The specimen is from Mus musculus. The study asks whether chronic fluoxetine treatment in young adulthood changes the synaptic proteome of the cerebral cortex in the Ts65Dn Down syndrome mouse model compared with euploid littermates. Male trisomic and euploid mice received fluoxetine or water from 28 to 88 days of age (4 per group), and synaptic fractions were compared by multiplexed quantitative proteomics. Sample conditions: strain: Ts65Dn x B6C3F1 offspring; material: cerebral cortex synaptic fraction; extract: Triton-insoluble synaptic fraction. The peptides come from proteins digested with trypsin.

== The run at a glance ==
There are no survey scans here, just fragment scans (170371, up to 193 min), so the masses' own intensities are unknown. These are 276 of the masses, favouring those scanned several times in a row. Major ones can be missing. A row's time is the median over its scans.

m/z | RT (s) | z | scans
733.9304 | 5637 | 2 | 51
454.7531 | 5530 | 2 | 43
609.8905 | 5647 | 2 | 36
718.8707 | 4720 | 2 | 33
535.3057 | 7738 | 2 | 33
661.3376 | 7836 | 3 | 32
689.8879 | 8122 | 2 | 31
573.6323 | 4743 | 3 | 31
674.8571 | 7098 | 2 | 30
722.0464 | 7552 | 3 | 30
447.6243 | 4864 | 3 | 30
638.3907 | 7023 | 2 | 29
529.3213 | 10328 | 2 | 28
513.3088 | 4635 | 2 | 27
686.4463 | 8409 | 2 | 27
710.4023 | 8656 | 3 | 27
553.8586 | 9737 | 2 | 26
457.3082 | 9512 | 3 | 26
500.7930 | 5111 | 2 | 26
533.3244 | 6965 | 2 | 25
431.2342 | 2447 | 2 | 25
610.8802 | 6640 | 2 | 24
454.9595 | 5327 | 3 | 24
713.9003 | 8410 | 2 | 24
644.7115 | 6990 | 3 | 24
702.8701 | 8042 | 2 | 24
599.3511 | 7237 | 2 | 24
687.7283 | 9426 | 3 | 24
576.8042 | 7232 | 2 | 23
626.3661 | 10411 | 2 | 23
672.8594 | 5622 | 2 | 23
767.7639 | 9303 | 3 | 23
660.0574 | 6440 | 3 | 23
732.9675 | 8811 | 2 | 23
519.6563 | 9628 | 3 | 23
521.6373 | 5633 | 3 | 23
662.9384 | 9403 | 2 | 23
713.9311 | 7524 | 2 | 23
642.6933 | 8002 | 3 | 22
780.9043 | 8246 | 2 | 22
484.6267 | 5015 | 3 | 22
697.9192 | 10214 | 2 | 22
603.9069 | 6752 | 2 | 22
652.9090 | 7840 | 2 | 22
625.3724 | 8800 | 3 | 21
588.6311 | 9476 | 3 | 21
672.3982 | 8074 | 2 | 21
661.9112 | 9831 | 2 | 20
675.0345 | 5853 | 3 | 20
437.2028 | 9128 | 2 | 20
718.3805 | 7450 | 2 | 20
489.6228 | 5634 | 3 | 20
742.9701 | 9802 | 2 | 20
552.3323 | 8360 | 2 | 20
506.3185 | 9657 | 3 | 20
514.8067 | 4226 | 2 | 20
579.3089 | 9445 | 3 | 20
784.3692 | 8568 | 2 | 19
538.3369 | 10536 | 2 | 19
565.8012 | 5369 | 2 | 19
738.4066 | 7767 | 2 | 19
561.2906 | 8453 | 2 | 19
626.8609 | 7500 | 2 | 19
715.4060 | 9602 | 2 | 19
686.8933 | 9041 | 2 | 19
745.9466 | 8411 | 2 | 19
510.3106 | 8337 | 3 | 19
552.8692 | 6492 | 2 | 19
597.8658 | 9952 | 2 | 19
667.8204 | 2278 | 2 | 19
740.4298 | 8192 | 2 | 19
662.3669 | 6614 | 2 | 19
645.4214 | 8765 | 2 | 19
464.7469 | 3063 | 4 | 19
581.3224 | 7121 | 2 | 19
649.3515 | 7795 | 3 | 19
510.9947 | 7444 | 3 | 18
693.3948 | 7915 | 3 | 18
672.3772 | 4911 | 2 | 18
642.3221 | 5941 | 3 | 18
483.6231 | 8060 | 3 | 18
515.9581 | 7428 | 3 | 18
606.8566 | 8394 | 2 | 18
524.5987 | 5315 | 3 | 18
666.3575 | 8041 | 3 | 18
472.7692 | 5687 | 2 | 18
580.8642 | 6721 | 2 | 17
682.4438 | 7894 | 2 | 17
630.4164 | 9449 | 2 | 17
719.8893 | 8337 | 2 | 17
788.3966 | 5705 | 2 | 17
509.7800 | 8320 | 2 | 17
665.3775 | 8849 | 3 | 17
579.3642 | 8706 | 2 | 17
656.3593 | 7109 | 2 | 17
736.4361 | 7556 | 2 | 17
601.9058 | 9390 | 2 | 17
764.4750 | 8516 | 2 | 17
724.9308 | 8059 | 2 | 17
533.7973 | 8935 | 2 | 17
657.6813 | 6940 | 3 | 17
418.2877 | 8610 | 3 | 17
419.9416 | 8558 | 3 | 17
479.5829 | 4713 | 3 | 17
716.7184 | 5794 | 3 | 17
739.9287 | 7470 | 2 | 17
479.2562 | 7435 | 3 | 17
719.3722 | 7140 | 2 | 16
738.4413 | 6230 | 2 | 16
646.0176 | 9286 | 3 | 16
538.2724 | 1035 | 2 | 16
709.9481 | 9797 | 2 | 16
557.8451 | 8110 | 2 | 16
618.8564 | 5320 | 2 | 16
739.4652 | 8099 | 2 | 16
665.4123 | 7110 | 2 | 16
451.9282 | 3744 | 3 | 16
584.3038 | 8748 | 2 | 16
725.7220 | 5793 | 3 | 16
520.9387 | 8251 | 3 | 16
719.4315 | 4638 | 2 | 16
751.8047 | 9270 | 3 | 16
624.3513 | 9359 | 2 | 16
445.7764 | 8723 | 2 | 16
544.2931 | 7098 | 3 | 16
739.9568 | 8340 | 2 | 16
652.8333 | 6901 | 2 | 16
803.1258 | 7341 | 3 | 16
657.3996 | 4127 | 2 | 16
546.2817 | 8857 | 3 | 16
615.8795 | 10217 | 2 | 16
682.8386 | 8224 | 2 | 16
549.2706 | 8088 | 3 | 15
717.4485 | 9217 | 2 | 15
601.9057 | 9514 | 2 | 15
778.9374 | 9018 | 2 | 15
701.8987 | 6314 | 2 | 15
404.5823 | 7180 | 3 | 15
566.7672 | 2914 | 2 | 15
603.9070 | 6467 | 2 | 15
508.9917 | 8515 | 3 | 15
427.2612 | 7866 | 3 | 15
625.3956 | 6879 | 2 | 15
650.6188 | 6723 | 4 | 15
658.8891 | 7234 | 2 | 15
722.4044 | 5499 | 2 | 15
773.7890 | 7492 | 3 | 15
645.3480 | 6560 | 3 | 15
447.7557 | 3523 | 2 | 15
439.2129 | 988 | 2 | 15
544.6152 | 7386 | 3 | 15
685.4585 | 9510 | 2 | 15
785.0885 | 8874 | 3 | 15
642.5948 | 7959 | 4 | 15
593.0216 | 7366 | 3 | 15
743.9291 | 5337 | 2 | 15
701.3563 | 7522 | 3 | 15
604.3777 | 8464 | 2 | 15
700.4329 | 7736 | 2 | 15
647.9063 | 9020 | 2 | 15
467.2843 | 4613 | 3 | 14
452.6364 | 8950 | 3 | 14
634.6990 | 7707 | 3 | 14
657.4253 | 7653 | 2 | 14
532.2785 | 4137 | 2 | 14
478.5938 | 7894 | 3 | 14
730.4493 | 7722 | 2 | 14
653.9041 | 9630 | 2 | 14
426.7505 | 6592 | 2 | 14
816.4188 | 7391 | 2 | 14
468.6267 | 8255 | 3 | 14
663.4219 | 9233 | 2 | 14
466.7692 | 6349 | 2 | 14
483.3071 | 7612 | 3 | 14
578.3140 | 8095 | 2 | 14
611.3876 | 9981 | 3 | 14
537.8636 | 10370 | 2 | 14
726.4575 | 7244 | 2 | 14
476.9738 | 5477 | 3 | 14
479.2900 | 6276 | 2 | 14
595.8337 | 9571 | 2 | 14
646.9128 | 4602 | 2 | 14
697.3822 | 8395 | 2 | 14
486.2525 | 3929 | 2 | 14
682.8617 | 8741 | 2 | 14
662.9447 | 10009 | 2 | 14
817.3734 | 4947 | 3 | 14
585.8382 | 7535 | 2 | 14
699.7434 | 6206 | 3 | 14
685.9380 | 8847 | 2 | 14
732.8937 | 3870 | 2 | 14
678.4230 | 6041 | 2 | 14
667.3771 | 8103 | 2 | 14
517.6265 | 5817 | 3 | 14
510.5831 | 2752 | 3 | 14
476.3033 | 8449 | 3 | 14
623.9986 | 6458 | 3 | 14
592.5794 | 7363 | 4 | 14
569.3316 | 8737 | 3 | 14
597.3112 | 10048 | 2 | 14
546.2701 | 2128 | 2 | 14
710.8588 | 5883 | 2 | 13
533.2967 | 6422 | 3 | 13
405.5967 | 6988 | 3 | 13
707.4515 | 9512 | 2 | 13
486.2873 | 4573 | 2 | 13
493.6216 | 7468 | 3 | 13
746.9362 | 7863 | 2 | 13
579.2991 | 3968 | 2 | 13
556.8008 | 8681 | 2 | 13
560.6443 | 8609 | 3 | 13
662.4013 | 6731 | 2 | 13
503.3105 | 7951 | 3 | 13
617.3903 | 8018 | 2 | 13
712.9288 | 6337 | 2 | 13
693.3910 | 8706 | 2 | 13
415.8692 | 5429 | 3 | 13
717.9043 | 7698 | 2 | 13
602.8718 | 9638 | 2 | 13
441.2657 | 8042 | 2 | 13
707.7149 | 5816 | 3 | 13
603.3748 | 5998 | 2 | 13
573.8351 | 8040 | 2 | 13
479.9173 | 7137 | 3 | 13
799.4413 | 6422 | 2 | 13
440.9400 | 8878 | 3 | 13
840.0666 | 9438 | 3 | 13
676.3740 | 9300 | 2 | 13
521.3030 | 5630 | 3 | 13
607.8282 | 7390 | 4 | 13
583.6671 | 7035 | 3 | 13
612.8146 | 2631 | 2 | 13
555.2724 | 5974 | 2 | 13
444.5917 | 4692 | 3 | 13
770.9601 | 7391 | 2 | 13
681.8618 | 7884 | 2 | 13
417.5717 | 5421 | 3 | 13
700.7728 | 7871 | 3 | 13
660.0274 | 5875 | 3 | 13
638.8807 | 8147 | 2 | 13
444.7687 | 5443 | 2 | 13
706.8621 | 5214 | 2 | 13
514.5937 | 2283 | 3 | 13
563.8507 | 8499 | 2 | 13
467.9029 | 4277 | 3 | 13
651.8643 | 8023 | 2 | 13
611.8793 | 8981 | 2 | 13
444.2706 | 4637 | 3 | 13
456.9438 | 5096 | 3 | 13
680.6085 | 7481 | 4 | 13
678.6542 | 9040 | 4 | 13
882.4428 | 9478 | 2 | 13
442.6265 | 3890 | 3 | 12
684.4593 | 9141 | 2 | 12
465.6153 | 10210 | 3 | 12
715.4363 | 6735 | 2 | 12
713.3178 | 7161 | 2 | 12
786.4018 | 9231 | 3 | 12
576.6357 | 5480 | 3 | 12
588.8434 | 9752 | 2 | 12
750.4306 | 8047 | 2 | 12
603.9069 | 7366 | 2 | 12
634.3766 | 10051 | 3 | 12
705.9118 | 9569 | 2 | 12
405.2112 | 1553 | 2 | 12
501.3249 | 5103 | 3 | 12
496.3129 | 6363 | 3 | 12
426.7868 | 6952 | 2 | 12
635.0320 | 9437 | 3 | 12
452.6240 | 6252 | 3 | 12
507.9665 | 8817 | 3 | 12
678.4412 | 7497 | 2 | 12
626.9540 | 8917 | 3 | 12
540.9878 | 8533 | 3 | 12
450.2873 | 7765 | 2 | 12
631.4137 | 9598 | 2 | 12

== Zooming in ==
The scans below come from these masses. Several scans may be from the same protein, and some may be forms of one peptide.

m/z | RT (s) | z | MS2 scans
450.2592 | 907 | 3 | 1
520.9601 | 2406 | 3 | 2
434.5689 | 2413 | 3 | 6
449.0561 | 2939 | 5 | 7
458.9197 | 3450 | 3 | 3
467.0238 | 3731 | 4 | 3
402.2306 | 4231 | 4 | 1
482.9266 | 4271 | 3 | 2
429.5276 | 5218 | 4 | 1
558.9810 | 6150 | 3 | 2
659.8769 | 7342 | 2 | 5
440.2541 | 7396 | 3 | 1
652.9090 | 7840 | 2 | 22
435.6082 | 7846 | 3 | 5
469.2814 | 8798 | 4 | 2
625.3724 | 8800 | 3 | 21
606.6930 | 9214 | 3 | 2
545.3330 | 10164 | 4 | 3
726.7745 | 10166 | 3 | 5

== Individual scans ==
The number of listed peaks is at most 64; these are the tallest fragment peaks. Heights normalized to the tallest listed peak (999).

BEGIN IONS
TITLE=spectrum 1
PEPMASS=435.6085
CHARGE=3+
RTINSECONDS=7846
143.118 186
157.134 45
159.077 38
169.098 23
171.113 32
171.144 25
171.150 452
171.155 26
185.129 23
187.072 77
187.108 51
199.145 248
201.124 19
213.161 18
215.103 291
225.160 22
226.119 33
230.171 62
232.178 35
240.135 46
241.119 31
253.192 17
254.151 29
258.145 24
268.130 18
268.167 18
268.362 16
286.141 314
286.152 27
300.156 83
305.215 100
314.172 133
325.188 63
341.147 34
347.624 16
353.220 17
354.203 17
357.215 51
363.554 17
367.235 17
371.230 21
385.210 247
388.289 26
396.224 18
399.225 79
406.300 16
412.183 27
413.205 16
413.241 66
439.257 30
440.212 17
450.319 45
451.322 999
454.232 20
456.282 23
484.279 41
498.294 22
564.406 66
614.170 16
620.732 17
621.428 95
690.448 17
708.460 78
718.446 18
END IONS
Matched peaks: 143.118: int(GL-CO) | 157.134: int(AL-CO) | 159.077: int(DA-CO) | 171.113: int(GL) | 171.150: a2+ | 185.129: int(AL) | 187.072: int(DA) | 187.108: int(VD-CO) | 199.145: b2+ | 201.124: int(LS) | 215.103: int(VD) | 240.135: int(LSG-H2O) | 258.145: int(LSG) | 286.141: int(VDA) | 300.156: int(DAL) | 305.215: intact tag | 314.172: int(VVD) | 371.230: int(LSGL) | 385.210: int(VVDA) | 399.225: int(VDAL) | 413.241: b4+ | 451.322: y1+ | 456.282: a5+ | 484.279: b5+ | 564.406: y2+ | 621.428: y3+ | 690.448: y4-H2O+ | 708.460: y4+
First choice: VVVDALSGLK[+304.2071]
Probability correct: 99%
Also possible: n/a
Protein: Creatine kinase U-type, mitochondrial (Ckmt1, P30275)

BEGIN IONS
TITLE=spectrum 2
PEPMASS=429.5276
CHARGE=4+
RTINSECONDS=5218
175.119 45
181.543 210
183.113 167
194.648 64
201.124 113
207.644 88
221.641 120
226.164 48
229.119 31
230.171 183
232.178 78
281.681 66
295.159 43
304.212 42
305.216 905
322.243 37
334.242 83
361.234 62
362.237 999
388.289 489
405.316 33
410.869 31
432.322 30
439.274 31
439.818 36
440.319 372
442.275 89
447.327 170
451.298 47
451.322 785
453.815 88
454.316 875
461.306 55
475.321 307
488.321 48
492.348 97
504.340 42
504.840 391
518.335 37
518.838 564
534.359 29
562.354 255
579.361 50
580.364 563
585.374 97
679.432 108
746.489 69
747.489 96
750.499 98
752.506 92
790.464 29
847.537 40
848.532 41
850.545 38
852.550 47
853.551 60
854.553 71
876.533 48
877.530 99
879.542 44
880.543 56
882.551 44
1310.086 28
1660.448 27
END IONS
Matched peaks: 201.124: int(EV-CO) | 226.164: y1++ | 229.119: int(EV) | 281.681: y2-H2O++ | 305.216: intact tag | 334.242: a1+ | 362.237: b1+ | 447.327: a2+ | 451.322: y1+ | 454.316: b3++ | 475.321: b2+ | 518.838: b4++ | 562.354: y2-H2O+ | 580.364: y2+ | 679.432: y3+ | 790.464: y4-H2O+
First choice: [+304.2071]-GLK[+304.2071]EVEK[+304.2071]
Probability correct: 99%
Also possible: n/a
Protein: Creatine kinase U-type, mitochondrial (Ckmt1, P30275)

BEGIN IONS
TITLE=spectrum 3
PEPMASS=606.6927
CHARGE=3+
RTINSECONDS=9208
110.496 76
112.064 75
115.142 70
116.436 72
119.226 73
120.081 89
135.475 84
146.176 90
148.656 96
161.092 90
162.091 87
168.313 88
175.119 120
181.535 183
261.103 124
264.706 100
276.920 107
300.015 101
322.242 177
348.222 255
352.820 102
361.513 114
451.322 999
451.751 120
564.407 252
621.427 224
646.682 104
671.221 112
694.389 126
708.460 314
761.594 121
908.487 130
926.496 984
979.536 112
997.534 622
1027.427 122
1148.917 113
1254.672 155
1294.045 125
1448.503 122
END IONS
Relative to scan 1, this peptide measures about 513.25 Da heavier. The peaks in common include that scan's y1+, y2+, y3+ and y4+. Moved by the same mass: that scan's b4+ to 926.496 (b8+ here), b5+ to 997.534 (b9+ here).
Matched peaks: 451.322: y1+ | 564.407: y2+ | 621.427: y3+ | 694.389: b6-H2O+ | 708.460: y4+ | 908.487: b8-H2O+ | 926.496: b8+ | 997.534: b9+ | 1254.672: b12+
First choice: EVERVVVDALSGLK[+304.2071]
Probability correct: 90%
Also possible: n/a
Protein: Creatine kinase U-type, mitochondrial (Ckmt1, P30275)

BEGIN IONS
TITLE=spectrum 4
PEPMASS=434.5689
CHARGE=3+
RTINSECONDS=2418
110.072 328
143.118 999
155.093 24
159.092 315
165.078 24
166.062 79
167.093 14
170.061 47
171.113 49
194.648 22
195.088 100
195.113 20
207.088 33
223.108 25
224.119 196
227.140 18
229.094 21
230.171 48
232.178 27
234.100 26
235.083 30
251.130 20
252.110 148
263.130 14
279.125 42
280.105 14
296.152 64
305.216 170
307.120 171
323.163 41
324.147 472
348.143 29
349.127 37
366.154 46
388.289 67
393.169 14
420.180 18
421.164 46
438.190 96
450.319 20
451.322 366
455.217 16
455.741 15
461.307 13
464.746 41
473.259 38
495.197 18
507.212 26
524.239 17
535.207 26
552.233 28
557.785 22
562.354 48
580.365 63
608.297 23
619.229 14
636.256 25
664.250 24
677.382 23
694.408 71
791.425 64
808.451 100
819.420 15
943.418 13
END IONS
Matched peaks: 110.072: Imm-H | 143.118: a2+ | 159.092: Imm-W | 171.113: b2+ | 229.094: int(NN) | 252.110: int(HN) | 296.152: int(WH-CO) | 305.216: intact tag | 324.147: int(WH) | 366.154: int(HNN) | 438.190: int(WHN) | 451.322: y1+ | 464.746: y5-NH3++ | 473.259: y5++ | 495.197: int(HNNE) | 552.233: int(WHNN) | 557.785: y6-NH3++ | 562.354: y2-H2O+ | 580.365: y2+ | 608.297: b5+ | 677.382: y3-NH3+ | 694.408: y3+ | 791.425: y4-NH3+ | 808.451: y4+
First choice: GIWHNNEK[+304.2071]
Probability correct: 99%
Also possible: n/a
Protein: Creatine kinase U-type, mitochondrial (Ckmt1, P30275)

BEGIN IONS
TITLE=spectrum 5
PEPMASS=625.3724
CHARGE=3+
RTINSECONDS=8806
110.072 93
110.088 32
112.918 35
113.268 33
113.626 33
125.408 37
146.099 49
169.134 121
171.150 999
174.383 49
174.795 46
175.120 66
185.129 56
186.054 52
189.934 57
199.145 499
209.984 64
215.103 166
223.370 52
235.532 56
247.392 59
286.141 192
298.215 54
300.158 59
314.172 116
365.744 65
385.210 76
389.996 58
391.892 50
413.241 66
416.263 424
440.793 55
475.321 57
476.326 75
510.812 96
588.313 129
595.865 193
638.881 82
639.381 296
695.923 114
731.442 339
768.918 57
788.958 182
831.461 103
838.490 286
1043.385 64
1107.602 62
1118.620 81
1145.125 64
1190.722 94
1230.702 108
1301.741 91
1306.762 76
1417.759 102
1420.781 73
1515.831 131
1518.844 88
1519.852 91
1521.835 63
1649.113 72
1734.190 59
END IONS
Against scan 1, this peptide measures about 569.29 Da heavier. Shared peaks include scan 1's b2+ and b4+. Shifted by that mass: that scan's y3+ to 1190.722 (y9+ here).
Matched peaks: 171.150: a2+ | 175.120: y1+ | 185.129: int(AL) | 199.145: b2+ | 215.103: int(VD) | 286.141: int(VDA) | 298.215: b3+ | 300.158: int(DAL) | 314.172: int(VVD) | 385.210: int(VVDA) | 413.241: b4+ | 416.263: y4+ | 510.812: y7++ | 588.313: y6+ | 595.865: y9++ | 639.381: y10++ | 695.923: y11++ | 731.442: y12++ | 788.958: y13++ | 838.490: y14++ | 1190.722: y9+
First choice: VVVDALSGLK[+304.2071]GDLAGR
Probability correct: 99%
Also possible: n/a
Protein: Creatine kinase U-type, mitochondrial (Ckmt1, P30275)

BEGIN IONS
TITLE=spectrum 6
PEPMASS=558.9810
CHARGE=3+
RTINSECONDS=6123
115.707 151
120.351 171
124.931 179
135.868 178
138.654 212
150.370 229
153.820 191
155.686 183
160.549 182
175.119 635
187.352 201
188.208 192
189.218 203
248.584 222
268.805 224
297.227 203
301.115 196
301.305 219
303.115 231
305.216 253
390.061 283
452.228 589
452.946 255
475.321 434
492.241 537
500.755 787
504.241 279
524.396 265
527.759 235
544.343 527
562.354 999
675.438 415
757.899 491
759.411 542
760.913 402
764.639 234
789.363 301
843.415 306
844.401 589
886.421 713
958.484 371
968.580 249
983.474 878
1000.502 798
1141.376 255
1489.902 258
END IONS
Matched peaks: 175.119: y1+ | 305.216: intact tag | 452.228: y8++ | 475.321: b2+ | 492.241: y9-NH3++ | 500.755: y9++ | 544.343: b3-H2O+ | 562.354: b3+ | 675.438: b4+ | 789.363: y7-NH3+ | 886.421: y8-NH3+ | 983.474: y9-NH3+ | 1000.502: y9+
First choice: [+304.2071]-GLSLPPACTRAER
Probability correct: 90%
Also possible: n/a
Protein: Creatine kinase U-type, mitochondrial (Ckmt1, P30275)

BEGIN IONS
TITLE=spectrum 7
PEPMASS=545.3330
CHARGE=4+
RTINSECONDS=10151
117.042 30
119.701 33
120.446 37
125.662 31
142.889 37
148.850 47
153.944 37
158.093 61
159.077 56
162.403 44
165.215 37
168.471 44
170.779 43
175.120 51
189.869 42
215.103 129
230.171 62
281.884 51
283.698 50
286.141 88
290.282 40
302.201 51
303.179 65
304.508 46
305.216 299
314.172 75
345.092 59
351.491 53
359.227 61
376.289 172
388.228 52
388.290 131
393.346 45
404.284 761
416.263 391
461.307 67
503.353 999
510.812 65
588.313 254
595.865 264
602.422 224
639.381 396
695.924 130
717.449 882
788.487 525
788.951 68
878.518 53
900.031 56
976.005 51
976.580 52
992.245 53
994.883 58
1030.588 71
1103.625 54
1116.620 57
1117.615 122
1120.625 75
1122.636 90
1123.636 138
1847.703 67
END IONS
Against scan 5, this peptide measures about 304.21 Da heavier. The peaks in common include that scan's y1+, y4+, y6+, y7++, y9++, y10++, y11++ and y13++. Shifted by that mass: scan 5's b2+ to 503.353, b3+ to 602.422, b4+ to 717.449.
Matched peaks: 158.093: y1-NH3+ | 175.120: y1+ | 215.103: int(VD) | 286.141: int(VDA) | 303.179: y3+ | 305.216: intact tag | 314.172: int(VVD) | 376.289: a1+ | 404.284: b1+ | 416.263: y4+ | 503.353: b2+ | 510.812: y7++ | 588.313: y6+ | 595.865: y9++ | 602.422: b3+ | 639.381: y10++ | 695.924: y11++ | 717.449: b4+ | 788.487: b5+ | 788.951: y13++
First choice: [+304.2071]-VVVDALSGLK[+304.2071]GDLAGR
Probability correct: 99%
Also possible: n/a
Protein: Creatine kinase U-type, mitochondrial (Ckmt1, P30275)

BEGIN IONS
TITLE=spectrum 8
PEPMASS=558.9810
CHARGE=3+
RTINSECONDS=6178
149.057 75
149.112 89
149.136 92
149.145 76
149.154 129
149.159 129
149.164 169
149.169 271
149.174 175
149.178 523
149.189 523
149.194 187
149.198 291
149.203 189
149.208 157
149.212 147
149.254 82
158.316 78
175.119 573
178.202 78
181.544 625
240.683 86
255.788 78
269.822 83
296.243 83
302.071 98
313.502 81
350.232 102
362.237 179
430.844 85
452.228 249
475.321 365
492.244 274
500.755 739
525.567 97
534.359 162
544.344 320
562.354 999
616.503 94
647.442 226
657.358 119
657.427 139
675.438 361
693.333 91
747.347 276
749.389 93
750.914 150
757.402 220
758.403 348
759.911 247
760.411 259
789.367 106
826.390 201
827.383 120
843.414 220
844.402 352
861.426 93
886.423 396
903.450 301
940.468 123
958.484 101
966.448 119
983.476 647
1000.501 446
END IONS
The same precursor as scan 6. Recurring here: scan 6's b2+, b3+, b4+, y1+, y8++, y9+ and y9++.
Matched peaks: 175.119: y1+ | 362.237: b1+ | 452.228: y8++ | 475.321: b2+ | 492.244: y9-NH3++ | 500.755: y9++ | 534.359: a3+ | 544.344: b3-H2O+ | 562.354: b3+ | 647.442: a4+ | 657.358: y12++ | 657.427: b4-H2O+ | 675.438: b4+ | 750.914: b12++ | 789.367: y7-NH3+ | 886.423: y8-NH3+ | 903.450: y8+ | 983.476: y9-NH3+ | 1000.501: y9+
First choice: [+304.2071]-GLSLPPACTRAER
Probability correct: 99%
Also possible: n/a
Protein: Creatine kinase U-type, mitochondrial (Ckmt1, P30275)

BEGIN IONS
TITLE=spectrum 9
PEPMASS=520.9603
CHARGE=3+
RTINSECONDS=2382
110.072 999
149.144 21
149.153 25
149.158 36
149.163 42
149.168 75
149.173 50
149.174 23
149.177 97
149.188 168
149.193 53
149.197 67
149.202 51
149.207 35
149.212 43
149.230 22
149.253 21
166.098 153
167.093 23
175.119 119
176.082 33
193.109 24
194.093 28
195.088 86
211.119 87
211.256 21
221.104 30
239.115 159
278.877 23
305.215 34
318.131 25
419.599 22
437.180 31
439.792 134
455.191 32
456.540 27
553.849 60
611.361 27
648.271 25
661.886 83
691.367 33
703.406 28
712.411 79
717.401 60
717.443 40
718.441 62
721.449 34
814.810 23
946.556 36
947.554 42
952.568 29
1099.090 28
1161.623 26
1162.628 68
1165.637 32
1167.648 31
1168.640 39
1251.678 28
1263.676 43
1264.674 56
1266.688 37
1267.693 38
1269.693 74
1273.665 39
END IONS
Matched peaks: 110.072: Imm-H | 175.119: y1+ | 211.119: a2+ | 221.104: b2-H2O+ | 239.115: b2+ | 305.215: intact tag | 318.131: int(TTD) | 437.180: b4-H2O+ | 439.792: y5++ | 455.191: b4+ | 553.849: y7++ | 611.361: y8++ | 661.886: y9++ | 703.406: y10-H2O++ | 712.411: y10++ | 1273.665: b9+
First choice: HTTDLDASK[+304.2071]IR
Probability correct: 99%
Also possible: n/a
Protein: Creatine kinase U-type, mitochondrial (Ckmt1, P30275)

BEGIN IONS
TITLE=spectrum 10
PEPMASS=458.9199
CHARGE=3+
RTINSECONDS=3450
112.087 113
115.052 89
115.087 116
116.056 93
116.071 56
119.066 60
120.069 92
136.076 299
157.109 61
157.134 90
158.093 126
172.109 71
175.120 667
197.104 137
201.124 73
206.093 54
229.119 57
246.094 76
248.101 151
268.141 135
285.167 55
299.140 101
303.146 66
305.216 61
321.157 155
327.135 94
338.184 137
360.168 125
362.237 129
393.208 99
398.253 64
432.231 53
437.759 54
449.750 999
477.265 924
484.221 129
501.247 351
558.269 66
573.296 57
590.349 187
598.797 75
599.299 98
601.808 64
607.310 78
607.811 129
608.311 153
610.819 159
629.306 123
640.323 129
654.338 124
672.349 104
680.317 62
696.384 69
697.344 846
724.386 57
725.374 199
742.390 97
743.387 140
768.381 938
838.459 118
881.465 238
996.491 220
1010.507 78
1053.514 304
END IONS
Matched peaks: 112.087: Imm-R-NH3 | 136.076: Imm-Y | 157.109: y1-H2O+ | 158.093: y1-NH3+ | 175.120: y1+ | 201.124: int(DL-CO) | 229.119: int(DL) | 285.167: int(AGR) | 299.140: int(YY-CO) | 305.216: intact tag | 321.157: y2-NH3+ | 327.135: int(YY) | 338.184: y2+ | 362.237: b1+ | 393.208: y6++ | 398.253: int(LAGR) | 437.759: b6++ | 449.750: y7++ | 477.265: b2+ | 484.221: y3-NH3+ | 501.247: y3+ | 590.349: b3+ | 640.323: y4-NH3+ | 697.344: y5-NH3+ | 768.381: y6-NH3+ | 881.465: y7-NH3+ | 996.491: y8-NH3+
First choice: [+304.2071]-GDLAGRYYR
Probability correct: 99%
Also possible: n/a
Protein: Creatine kinase U-type, mitochondrial (Ckmt1, P30275)

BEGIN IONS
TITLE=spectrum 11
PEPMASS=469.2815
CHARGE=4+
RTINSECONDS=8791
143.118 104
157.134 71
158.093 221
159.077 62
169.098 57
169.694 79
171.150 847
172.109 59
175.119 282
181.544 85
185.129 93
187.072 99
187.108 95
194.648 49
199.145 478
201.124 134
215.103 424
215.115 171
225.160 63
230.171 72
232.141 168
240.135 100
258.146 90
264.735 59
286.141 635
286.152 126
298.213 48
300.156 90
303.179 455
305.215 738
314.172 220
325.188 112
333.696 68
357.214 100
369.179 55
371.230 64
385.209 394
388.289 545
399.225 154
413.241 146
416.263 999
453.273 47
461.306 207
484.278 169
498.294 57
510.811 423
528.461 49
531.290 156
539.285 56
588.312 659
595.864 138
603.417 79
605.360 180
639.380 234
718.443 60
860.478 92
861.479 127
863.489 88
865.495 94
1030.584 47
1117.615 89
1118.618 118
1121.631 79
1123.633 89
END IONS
Same neutral mass as scan 5, at another charge and at about the same time. Shared peaks include scan 5's b3+, b4+, y1+, y4+, y6+, y7++, y9++ and y10++.
Matched peaks: 157.134: int(AL-CO) | 158.093: y1-NH3+ | 159.077: int(DA-CO) | 171.150: a2+ | 175.119: y1+ | 185.129: int(AL) | 187.072: int(DA) | 187.108: int(VD-CO) | 199.145: b2+ | 201.124: int(LS) | 215.103: int(VD) | 215.115: y2-NH3+ | 232.141: y2+ | 240.135: int(LSG-H2O) | 258.146: int(LSG) | 286.141: int(VDA) | 286.152: y3-NH3+ | 298.213: b3+ | 300.156: int(DAL) | 303.179: y3+ | 305.215: intact tag | 314.172: int(VVD) | 371.230: int(LSGL) | 385.209: int(VVDA) | 399.225: int(VDAL) | 413.241: b4+ | 416.263: y4+ | 484.278: b5+ | 510.811: y7++ | 531.290: y5+ | 588.312: y6+ | 595.864: y9++ | 603.417: int(GLK[+304.2071]) | 605.360: int(K[+304.2071]GD) | 639.380: y10++ | 718.443: int(LK[+304.2071]GD)
First choice: VVVDALSGLK[+304.2071]GDLAGR
Probability correct: 99%
Also possible: n/a
Protein: Creatine kinase U-type, mitochondrial (Ckmt1, P30275)

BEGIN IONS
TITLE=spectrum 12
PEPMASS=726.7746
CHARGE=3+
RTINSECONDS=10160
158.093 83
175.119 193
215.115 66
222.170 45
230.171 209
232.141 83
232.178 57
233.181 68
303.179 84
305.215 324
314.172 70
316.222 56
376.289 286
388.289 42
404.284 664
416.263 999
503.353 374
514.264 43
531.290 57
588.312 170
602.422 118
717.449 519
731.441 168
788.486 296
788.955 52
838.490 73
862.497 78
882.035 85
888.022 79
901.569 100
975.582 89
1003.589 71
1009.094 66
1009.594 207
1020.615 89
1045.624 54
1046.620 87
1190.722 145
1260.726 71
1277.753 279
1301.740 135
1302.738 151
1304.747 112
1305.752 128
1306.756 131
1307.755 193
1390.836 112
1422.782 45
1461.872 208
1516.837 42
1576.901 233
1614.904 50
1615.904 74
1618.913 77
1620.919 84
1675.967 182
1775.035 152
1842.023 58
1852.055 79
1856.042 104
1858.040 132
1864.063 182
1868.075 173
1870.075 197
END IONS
Same neutral mass as scan 7, at another charge and at about the same time. Recurring here: scan 7's b3+, b4+, b5+, y1+, y3+, y4+, y6+ and y13++.
Matched peaks: 158.093: y1-NH3+ | 175.119: y1+ | 215.115: y2-NH3+ | 232.141: y2+ | 303.179: y3+ | 305.215: intact tag | 314.172: int(VVD) | 376.289: a1+ | 404.284: b1+ | 416.263: y4+ | 503.353: b2+ | 514.264: y5-NH3+ | 531.290: y5+ | 588.312: y6+ | 602.422: b3+ | 717.449: b4+ | 731.441: y12++ | 788.486: b5+ | 788.955: y13++ | 838.490: y14++ | 882.035: b12++ | 888.022: y15++ | 901.569: b6+ | 1003.589: y7-NH3+ | 1020.615: y7+ | 1045.624: b8+ | 1190.722: y9+ | 1260.726: y10-NH3+ | 1277.753: y10+ | 1390.836: y11+ | 1461.872: y12+ | 1576.901: y13+ | 1675.967: y14+ | 1775.035: y15+
First choice: [+304.2071]-VVVDALSGLK[+304.2071]GDLAGR
Probability correct: 99%
Also possible: n/a
Protein: Creatine kinase U-type, mitochondrial (Ckmt1, P30275)

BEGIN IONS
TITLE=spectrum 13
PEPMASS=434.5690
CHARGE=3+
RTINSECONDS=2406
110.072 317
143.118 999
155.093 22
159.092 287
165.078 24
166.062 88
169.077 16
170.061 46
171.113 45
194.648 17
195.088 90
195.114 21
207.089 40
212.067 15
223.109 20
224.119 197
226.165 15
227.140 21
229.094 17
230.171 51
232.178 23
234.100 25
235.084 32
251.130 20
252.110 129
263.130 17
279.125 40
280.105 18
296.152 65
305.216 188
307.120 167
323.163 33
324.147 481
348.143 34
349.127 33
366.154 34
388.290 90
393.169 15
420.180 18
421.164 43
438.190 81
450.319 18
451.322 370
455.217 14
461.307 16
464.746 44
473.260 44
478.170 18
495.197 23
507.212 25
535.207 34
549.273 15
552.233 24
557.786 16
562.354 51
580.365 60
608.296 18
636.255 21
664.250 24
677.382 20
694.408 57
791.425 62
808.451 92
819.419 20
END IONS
Same precursor as scan 4 and at about the same time. Shared peaks include that scan's b2+, b5+, y1+, y2+, y3+, y4+ and y5++.
Matched peaks: 110.072: Imm-H | 143.118: a2+ | 159.092: Imm-W | 171.113: b2+ | 226.165: y1++ | 229.094: int(NN) | 252.110: int(HN) | 296.152: int(WH-CO) | 305.216: intact tag | 324.147: int(WH) | 366.154: int(HNN) | 438.190: int(WHN) | 451.322: y1+ | 464.746: y5-NH3++ | 473.260: y5++ | 495.197: int(HNNE) | 552.233: int(WHNN) | 557.786: y6-NH3++ | 562.354: y2-H2O+ | 580.365: y2+ | 608.296: b5+ | 677.382: y3-NH3+ | 694.408: y3+ | 791.425: y4-NH3+ | 808.451: y4+
First choice: GIWHNNEK[+304.2071]
Probability correct: 99%
Also possible: n/a
Protein: Creatine kinase U-type, mitochondrial (Ckmt1, P30275)

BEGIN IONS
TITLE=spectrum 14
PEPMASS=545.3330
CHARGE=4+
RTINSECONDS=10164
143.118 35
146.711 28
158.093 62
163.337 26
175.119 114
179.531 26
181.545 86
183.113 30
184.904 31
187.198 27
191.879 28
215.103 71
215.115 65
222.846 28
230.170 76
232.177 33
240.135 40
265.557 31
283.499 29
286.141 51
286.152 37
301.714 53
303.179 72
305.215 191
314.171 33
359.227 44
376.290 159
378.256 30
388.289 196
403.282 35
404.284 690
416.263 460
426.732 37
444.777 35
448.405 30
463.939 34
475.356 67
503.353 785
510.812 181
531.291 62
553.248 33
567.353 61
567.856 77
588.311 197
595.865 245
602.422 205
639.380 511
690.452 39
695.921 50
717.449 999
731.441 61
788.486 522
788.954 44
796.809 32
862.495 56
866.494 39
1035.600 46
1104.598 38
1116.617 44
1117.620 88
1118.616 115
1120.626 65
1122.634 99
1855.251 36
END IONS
The same precursor as scan 7 and at about the same time. Recurring here: that scan's y3+, y4+, y6+, y7++, y9++, y10++, y11++ and y13++.
Matched peaks: 158.093: y1-NH3+ | 175.119: y1+ | 215.103: int(VD) | 215.115: y2-NH3+ | 286.141: int(VDA) | 286.152: y3-NH3+ | 303.179: y3+ | 305.215: intact tag | 314.171: int(VVD) | 376.290: a1+ | 404.284: b1+ | 416.263: y4+ | 475.356: a2+ | 503.353: b2+ | 510.812: y7++ | 531.291: y5+ | 567.353: y8++ | 567.856: y8++ iso1 | 588.311: y6+ | 595.865: y9++ | 602.422: b3+ | 639.380: y10++ | 690.452: int(SGLK[+304.2071]) | 695.921: y11++ | 717.449: b4+ | 731.441: y12++ | 788.486: b5+ | 788.954: y13++
First choice: [+304.2071]-VVVDALSGLK[+304.2071]GDLAGR
Probability correct: 99%
Also possible: n/a
Protein: Creatine kinase U-type, mitochondrial (Ckmt1, P30275)

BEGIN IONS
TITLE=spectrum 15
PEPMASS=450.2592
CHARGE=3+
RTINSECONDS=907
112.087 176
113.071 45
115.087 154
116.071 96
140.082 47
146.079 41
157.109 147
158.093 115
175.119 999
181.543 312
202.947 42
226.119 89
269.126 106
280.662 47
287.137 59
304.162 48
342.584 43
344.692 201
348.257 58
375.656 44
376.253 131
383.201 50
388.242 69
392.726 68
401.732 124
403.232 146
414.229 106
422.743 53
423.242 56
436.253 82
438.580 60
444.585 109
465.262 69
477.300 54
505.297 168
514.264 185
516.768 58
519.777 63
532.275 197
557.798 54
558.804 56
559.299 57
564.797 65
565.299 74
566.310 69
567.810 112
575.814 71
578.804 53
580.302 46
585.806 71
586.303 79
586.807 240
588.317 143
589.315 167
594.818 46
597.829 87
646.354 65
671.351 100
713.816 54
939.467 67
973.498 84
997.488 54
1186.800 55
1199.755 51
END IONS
Matched peaks: 112.087: Imm-R-NH3 | 157.109: y1-H2O+ | 158.093: y1-NH3+ | 175.119: y1+ | 287.137: y2-NH3+ | 304.162: y2+ | 344.692: y5++ | 348.257: a1+ | 376.253: b1+ | 403.232: y3+ | 414.229: y6-NH3++ | 422.743: y6++ | 423.242: y6++ iso1 | 444.585: precursor-NH3+++ | 465.262: b5-NH3++ | 477.300: a2+ | 505.297: b2+ | 514.264: y4-H2O+ | 532.275: y4+ | 671.351: y5-NH3+
First choice: [+304.2071]-AERREVER
Probability correct: 98%
Also possible: n/a
Protein: Creatine kinase U-type, mitochondrial (Ckmt1, P30275)

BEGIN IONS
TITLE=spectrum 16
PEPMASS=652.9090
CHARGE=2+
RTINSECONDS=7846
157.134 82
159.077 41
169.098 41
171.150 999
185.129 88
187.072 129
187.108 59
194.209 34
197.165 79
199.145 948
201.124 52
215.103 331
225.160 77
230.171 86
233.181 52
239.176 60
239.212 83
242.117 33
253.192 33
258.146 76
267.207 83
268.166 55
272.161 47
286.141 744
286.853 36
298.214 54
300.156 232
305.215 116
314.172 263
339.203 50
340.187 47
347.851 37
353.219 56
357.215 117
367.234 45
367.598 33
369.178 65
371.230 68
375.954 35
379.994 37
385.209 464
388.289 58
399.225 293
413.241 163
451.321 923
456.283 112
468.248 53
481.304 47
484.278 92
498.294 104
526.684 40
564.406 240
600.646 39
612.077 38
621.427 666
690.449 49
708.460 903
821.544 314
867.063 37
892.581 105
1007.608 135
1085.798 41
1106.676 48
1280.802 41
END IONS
The same neutral mass as scan 1, in a different charge state and at about the same time. Recurring here: that scan's b2+, b4+, b5+, y1+, y2+, y3+ and y4+.
Matched peaks: 157.134: int(AL-CO) | 159.077: int(DA-CO) | 171.150: a2+ | 185.129: int(AL) | 187.072: int(DA) | 187.108: int(VD-CO) | 199.145: b2+ | 201.124: int(LS) | 215.103: int(VD) | 258.146: int(LSG) | 272.161: int(ALS) | 286.141: int(VDA) | 298.214: b3+ | 300.156: int(DAL) | 305.215: intact tag | 314.172: int(VVD) | 371.230: int(LSGL) | 385.209: int(VVDA) | 399.225: int(VDAL) | 413.241: b4+ | 451.321: y1+ | 456.283: a5+ | 484.278: b5+ | 564.406: y2+ | 621.427: y3+ | 690.449: y4-H2O+ | 708.460: y4+ | 821.544: y5+ | 892.581: y6+ | 1007.608: y7+ | 1106.676: y8+
First choice: VVVDALSGLK[+304.2071]
Probability correct: 99%
Also possible: n/a
Protein: Creatine kinase U-type, mitochondrial (Ckmt1, P30275)

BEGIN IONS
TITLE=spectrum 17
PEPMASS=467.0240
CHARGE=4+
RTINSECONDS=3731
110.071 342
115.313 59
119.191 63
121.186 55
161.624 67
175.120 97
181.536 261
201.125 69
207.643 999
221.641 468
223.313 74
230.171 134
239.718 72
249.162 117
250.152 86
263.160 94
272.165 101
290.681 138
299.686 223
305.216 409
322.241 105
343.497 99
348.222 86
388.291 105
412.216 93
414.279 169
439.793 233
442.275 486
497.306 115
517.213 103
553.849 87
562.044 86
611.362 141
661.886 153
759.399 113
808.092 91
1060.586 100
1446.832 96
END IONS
Compared with scan 9, the neutral mass is about 304.21 Da heavier. The peaks in common include that scan's y1+, y5++, y7++, y8++ and y9++. Moved by the same mass: scan 9's b4+ to 759.399.
Matched peaks: 110.071: Imm-H | 175.120: y1+ | 221.641: b1++ | 263.160: b2-H2O++ | 272.165: b2++ | 305.216: intact tag | 414.279: a1+ | 439.793: y5++ | 442.275: b1+ | 497.306: y6++ | 553.849: y7++ | 611.362: y8++ | 661.886: y9++ | 759.399: b4+
First choice: [+304.2071]-HTTDLDASK[+304.2071]IR
Probability correct: 99%
Also possible: n/a
Protein: Creatine kinase U-type, mitochondrial (Ckmt1, P30275)

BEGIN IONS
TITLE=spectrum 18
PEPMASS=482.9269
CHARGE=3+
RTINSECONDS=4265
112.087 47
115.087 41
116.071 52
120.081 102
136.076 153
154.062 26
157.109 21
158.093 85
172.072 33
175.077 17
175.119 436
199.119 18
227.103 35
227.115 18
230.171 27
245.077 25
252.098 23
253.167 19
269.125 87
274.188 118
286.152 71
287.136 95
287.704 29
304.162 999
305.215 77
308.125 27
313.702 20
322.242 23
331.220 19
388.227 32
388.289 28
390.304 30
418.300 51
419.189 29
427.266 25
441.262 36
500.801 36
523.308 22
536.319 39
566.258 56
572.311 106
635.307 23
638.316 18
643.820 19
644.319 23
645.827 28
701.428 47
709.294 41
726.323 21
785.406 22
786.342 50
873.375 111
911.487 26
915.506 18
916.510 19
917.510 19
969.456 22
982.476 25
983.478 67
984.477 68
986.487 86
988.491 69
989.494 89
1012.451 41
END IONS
Matched peaks: 112.087: Imm-R-NH3 | 120.081: Imm-F | 136.076: Imm-Y | 157.109: y1-H2O+ | 158.093: y1-NH3+ | 175.119: y1+ | 245.077: int(DE) | 286.152: y2-H2O+ | 287.136: y2-NH3+ | 287.704: b2++ | 304.162: y2+ | 305.215: intact tag | 308.125: int(SGY) | 331.220: b3++ | 390.304: a1+ | 418.300: b1+ | 419.189: y3+ | 441.262: b5++ | 566.258: y4+ | 572.311: b7++ | 701.428: b4-NH3+ | 786.342: y6+ | 873.375: y7+ | 1012.451: y8-NH3+
First choice: [+304.2071]-IRSGYFDER
Probability correct: 99%
Also possible: n/a
Protein: Creatine kinase U-type, mitochondrial (Ckmt1, P30275)

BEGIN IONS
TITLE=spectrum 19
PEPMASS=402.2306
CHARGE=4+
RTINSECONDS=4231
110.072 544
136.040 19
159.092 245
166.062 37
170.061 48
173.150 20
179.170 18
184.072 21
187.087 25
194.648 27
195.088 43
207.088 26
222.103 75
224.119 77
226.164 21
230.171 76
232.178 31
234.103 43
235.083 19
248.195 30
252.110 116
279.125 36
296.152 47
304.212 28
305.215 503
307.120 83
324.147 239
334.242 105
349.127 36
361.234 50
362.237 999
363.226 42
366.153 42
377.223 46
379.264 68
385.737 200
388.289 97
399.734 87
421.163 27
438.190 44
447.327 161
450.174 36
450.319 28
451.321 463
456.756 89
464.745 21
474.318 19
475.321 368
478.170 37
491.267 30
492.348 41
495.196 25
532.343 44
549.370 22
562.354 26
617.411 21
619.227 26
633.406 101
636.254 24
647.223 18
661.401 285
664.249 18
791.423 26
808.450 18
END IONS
Compared with scan 13, this peptide measures about 304.21 Da heavier. Recurring here: that scan's y1+, y1++ and y4+. Moved by the same mass: that scan's b2+ to 475.321.
Matched peaks: 110.072: Imm-H | 159.092: Imm-W | 226.164: y1++ | 252.110: int(HN) | 296.152: int(WH-CO) | 305.215: intact tag | 324.147: int(WH) | 334.242: a1+ | 362.237: b1+ | 366.153: int(HNN) | 399.734: b4++ | 438.190: int(WHN) | 447.327: a2+ | 451.321: y1+ | 456.756: b5++ | 464.745: y5-NH3++ | 475.321: b2+ | 495.196: int(HNNE) | 562.354: y2-H2O+ | 633.406: a3+ | 661.401: b3+ | 791.423: y4-NH3+ | 808.450: y4+
First choice: [+304.2071]-GIWHNNEK[+304.2071]
Probability correct: 99%
Also possible: n/a
Protein: Creatine kinase U-type, mitochondrial (Ckmt1, P30275)

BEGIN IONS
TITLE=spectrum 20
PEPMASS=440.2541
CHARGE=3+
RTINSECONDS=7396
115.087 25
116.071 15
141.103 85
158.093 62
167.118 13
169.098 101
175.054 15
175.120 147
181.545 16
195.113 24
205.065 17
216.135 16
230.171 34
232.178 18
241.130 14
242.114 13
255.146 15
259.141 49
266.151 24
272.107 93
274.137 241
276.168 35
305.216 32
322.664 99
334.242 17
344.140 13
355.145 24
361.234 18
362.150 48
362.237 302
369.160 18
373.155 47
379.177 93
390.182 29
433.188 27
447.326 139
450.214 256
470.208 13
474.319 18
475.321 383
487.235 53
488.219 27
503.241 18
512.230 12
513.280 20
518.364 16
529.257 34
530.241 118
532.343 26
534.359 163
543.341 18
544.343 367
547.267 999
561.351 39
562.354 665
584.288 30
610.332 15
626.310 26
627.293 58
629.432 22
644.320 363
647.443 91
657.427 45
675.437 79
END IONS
Compared with scan 6, the neutral mass is about 356.18 Da lighter. The peaks in common include scan 6's b2+, b3+, b4+ and y1+. Shifted by that mass, divided by the ion's charge: that scan's y8++ to 274.137 (y5++ here), y9+ to 644.320 (y6+ here), y9++ to 322.664 (y6++ here).
Matched peaks: 141.103: int(PA-CO) | 158.093: y1-NH3+ | 167.118: int(PP-CO) | 169.098: int(PA) | 175.054: int(AC) | 175.120: y1+ | 195.113: int(PP) | 205.065: int(CT) | 259.141: y2-NH3+ | 266.151: int(PPA) | 272.107: int(PAC) | 274.137: y5++ | 276.168: y2+ | 305.216: intact tag | 322.664: y6++ | 334.242: a1+ | 362.150: y3-NH3+ | 362.237: b1+ | 369.160: int(PPAC) | 373.155: int(PACT) | 379.177: y3+ | 433.188: y4-NH3+ | 447.326: a2+ | 450.214: y4+ | 470.208: int(PPACT) | 475.321: b2+ | 529.257: y5-H2O+ | 530.241: y5-NH3+ | 534.359: a3+ | 544.343: b3-H2O+ | 547.267: y5+ | 562.354: b3+ | 626.310: y6-H2O+ | 627.293: y6-NH3+ | 644.320: y6+ | 647.443: a4+ | 657.427: b4-H2O+ | 675.437: b4+
First choice: [+304.2071]-GLSLPPACTR
Probability correct: 99%
Also possible: n/a
Protein: Creatine kinase U-type, mitochondrial (Ckmt1, P30275)

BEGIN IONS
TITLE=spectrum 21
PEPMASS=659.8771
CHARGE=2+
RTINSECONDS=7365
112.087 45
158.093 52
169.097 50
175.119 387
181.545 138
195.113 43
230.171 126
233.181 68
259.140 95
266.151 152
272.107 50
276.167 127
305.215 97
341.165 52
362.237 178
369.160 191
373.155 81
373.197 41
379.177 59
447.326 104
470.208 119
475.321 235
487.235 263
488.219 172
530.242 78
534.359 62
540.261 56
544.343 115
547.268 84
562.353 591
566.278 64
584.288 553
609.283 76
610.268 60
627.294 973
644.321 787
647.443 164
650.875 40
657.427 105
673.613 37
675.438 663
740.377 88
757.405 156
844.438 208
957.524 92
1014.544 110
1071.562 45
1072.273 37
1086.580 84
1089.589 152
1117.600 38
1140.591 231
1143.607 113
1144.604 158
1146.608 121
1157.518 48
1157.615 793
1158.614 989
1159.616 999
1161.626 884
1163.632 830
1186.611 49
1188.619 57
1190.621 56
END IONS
The same neutral mass as scan 20, at another charge. The peaks in common include scan 20's b2+, b3+, b4+, y1+, y2+, y3+, y5+ and y6+.
Matched peaks: 112.087: Imm-R-NH3 | 158.093: y1-NH3+ | 175.119: y1+ | 259.140: y2-NH3+ | 266.151: int(PPA) | 272.107: int(PAC) | 276.167: y2+ | 305.215: intact tag | 362.237: b1+ | 369.160: int(PPAC) | 373.155: int(PACT) | 379.177: y3+ | 447.326: a2+ | 470.208: int(PPACT) | 475.321: b2+ | 530.242: y5-NH3+ | 534.359: a3+ | 544.343: b3-H2O+ | 547.268: y5+ | 562.353: b3+ | 627.294: y6-NH3+ | 644.321: y6+ | 647.443: a4+ | 650.875: precursor-H2O++ | 657.427: b4-H2O+ | 675.438: b4+ | 740.377: y7-NH3+ | 757.405: y7+ | 844.438: y8+ | 957.524: y9+
First choice: [+304.2071]-GLSLPPACTR
Probability correct: 99%
Also possible: n/a
Protein: Creatine kinase U-type, mitochondrial (Ckmt1, P30275)

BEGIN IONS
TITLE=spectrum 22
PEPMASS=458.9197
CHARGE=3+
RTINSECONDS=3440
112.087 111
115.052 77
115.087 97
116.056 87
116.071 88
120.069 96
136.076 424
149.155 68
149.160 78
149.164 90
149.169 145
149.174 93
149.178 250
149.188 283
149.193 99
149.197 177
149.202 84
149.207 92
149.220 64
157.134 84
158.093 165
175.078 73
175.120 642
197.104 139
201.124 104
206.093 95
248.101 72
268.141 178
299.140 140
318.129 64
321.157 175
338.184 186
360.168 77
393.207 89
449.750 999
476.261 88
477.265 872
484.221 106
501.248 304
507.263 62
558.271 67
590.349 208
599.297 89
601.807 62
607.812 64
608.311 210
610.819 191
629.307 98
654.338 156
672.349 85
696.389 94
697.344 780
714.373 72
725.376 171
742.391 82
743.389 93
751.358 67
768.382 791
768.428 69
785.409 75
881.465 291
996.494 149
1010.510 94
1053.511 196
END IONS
Same precursor as scan 10 and at about the same time. Recurring here: that scan's b2+, b3+, y1+, y2+, y3+, y6++ and y7++.
Matched peaks: 112.087: Imm-R-NH3 | 136.076: Imm-Y | 158.093: y1-NH3+ | 175.120: y1+ | 321.157: y2-NH3+ | 338.184: y2+ | 393.207: y6++ | 449.750: y7++ | 477.265: b2+ | 484.221: y3-NH3+ | 501.248: y3+ | 507.263: y8++ | 590.349: b3+ | 697.344: y5-NH3+ | 714.373: y5+ | 768.382: y6-NH3+ | 785.409: y6+ | 881.465: y7-NH3+ | 996.494: y8-NH3+
First choice: [+304.2071]-GDLAGRYYR
Probability correct: 99%
Also possible: n/a
Protein: Creatine kinase U-type, mitochondrial (Ckmt1, P30275)

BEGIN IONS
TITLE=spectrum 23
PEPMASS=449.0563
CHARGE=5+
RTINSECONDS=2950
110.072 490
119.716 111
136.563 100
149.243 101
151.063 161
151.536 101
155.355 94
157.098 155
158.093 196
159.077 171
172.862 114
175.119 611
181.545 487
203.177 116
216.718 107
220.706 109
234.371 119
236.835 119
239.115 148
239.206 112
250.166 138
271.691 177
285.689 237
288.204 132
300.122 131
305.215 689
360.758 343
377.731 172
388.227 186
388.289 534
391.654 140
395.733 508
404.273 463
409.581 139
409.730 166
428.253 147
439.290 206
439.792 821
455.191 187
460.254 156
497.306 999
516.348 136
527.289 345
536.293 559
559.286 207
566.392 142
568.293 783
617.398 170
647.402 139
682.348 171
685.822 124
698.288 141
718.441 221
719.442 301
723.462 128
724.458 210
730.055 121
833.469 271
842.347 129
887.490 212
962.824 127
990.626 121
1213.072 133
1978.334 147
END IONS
Compared with scan 17, this peptide measures about 376.18 Da heavier. Recurring here: that scan's y1+, y5++ and y6++. Moved by the same mass, divided by the ion's charge: that scan's b1++ to 409.730 (b4++ here), b2++ to 460.254 (b5++ here).
Matched peaks: 110.072: Imm-H | 158.093: y1-NH3+ | 175.119: y1+ | 288.204: y2+ | 305.215: intact tag | 360.758: y3++ | 404.273: y4++ | 409.730: b4++ | 439.792: y5++ | 455.191: int(HTTD) | 460.254: b5++ | 497.306: y6++ | 559.286: b7-H2O++ | 568.293: b7++ | 617.398: b3-CH4SO+ | 682.348: b9++
First choice: TM[+15.9949]K[+304.2071]HTTDLDASK[+304.2071]IR
Probability correct: 99%
Also possible: n/a
Protein: Creatine kinase U-type, mitochondrial (Ckmt1, P30275)

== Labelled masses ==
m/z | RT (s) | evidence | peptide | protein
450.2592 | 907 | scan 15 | [+304.2071]-AERREVER | Ckmt1
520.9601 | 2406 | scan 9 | HTTDLDASK[+304.2071]IR | Ckmt1
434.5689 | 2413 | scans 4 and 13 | GIWHNNEK[+304.2071] | Ckmt1
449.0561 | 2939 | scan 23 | TM[+15.9949]K[+304.2071]HTTDLDASK[+304.2071]IR | Ckmt1
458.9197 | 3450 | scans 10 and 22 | [+304.2071]-GDLAGRYYR | Ckmt1
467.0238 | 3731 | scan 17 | [+304.2071]-HTTDLDASK[+304.2071]IR | Ckmt1
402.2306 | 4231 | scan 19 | [+304.2071]-GIWHNNEK[+304.2071] | Ckmt1
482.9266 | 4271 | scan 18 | [+304.2071]-IRSGYFDER | Ckmt1
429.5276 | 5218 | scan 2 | [+304.2071]-GLK[+304.2071]EVEK[+304.2071] | Ckmt1
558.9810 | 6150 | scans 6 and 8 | [+304.2071]-GLSLPPACTRAER | Ckmt1
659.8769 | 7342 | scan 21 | [+304.2071]-GLSLPPACTR | Ckmt1
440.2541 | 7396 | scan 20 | [+304.2071]-GLSLPPACTR | Ckmt1
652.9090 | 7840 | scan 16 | VVVDALSGLK[+304.2071] | Ckmt1
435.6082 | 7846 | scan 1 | VVVDALSGLK[+304.2071] | Ckmt1
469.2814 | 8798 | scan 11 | VVVDALSGLK[+304.2071]GDLAGR | Ckmt1
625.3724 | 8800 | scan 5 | VVVDALSGLK[+304.2071]GDLAGR | Ckmt1
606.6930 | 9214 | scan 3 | EVERVVVDALSGLK[+304.2071] | Ckmt1
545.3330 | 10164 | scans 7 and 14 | [+304.2071]-VVVDALSGLK[+304.2071]GDLAGR | Ckmt1
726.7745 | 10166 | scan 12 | [+304.2071]-VVVDALSGLK[+304.2071]GDLAGR | Ckmt1

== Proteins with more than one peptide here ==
- Scans 1, 2, 3, 4, 5, 6, 7, 8, 9, 10, 11, 12, 13, 14, 15, 16, 17, 18, 19, 20, 21, 22 and 23: 12 peptides of Creatine kinase U-type, mitochondrial (Ckmt1, P30275). These scans cover residues 138-158, 173-209, 250-257 and 290-296 of its 418 residues.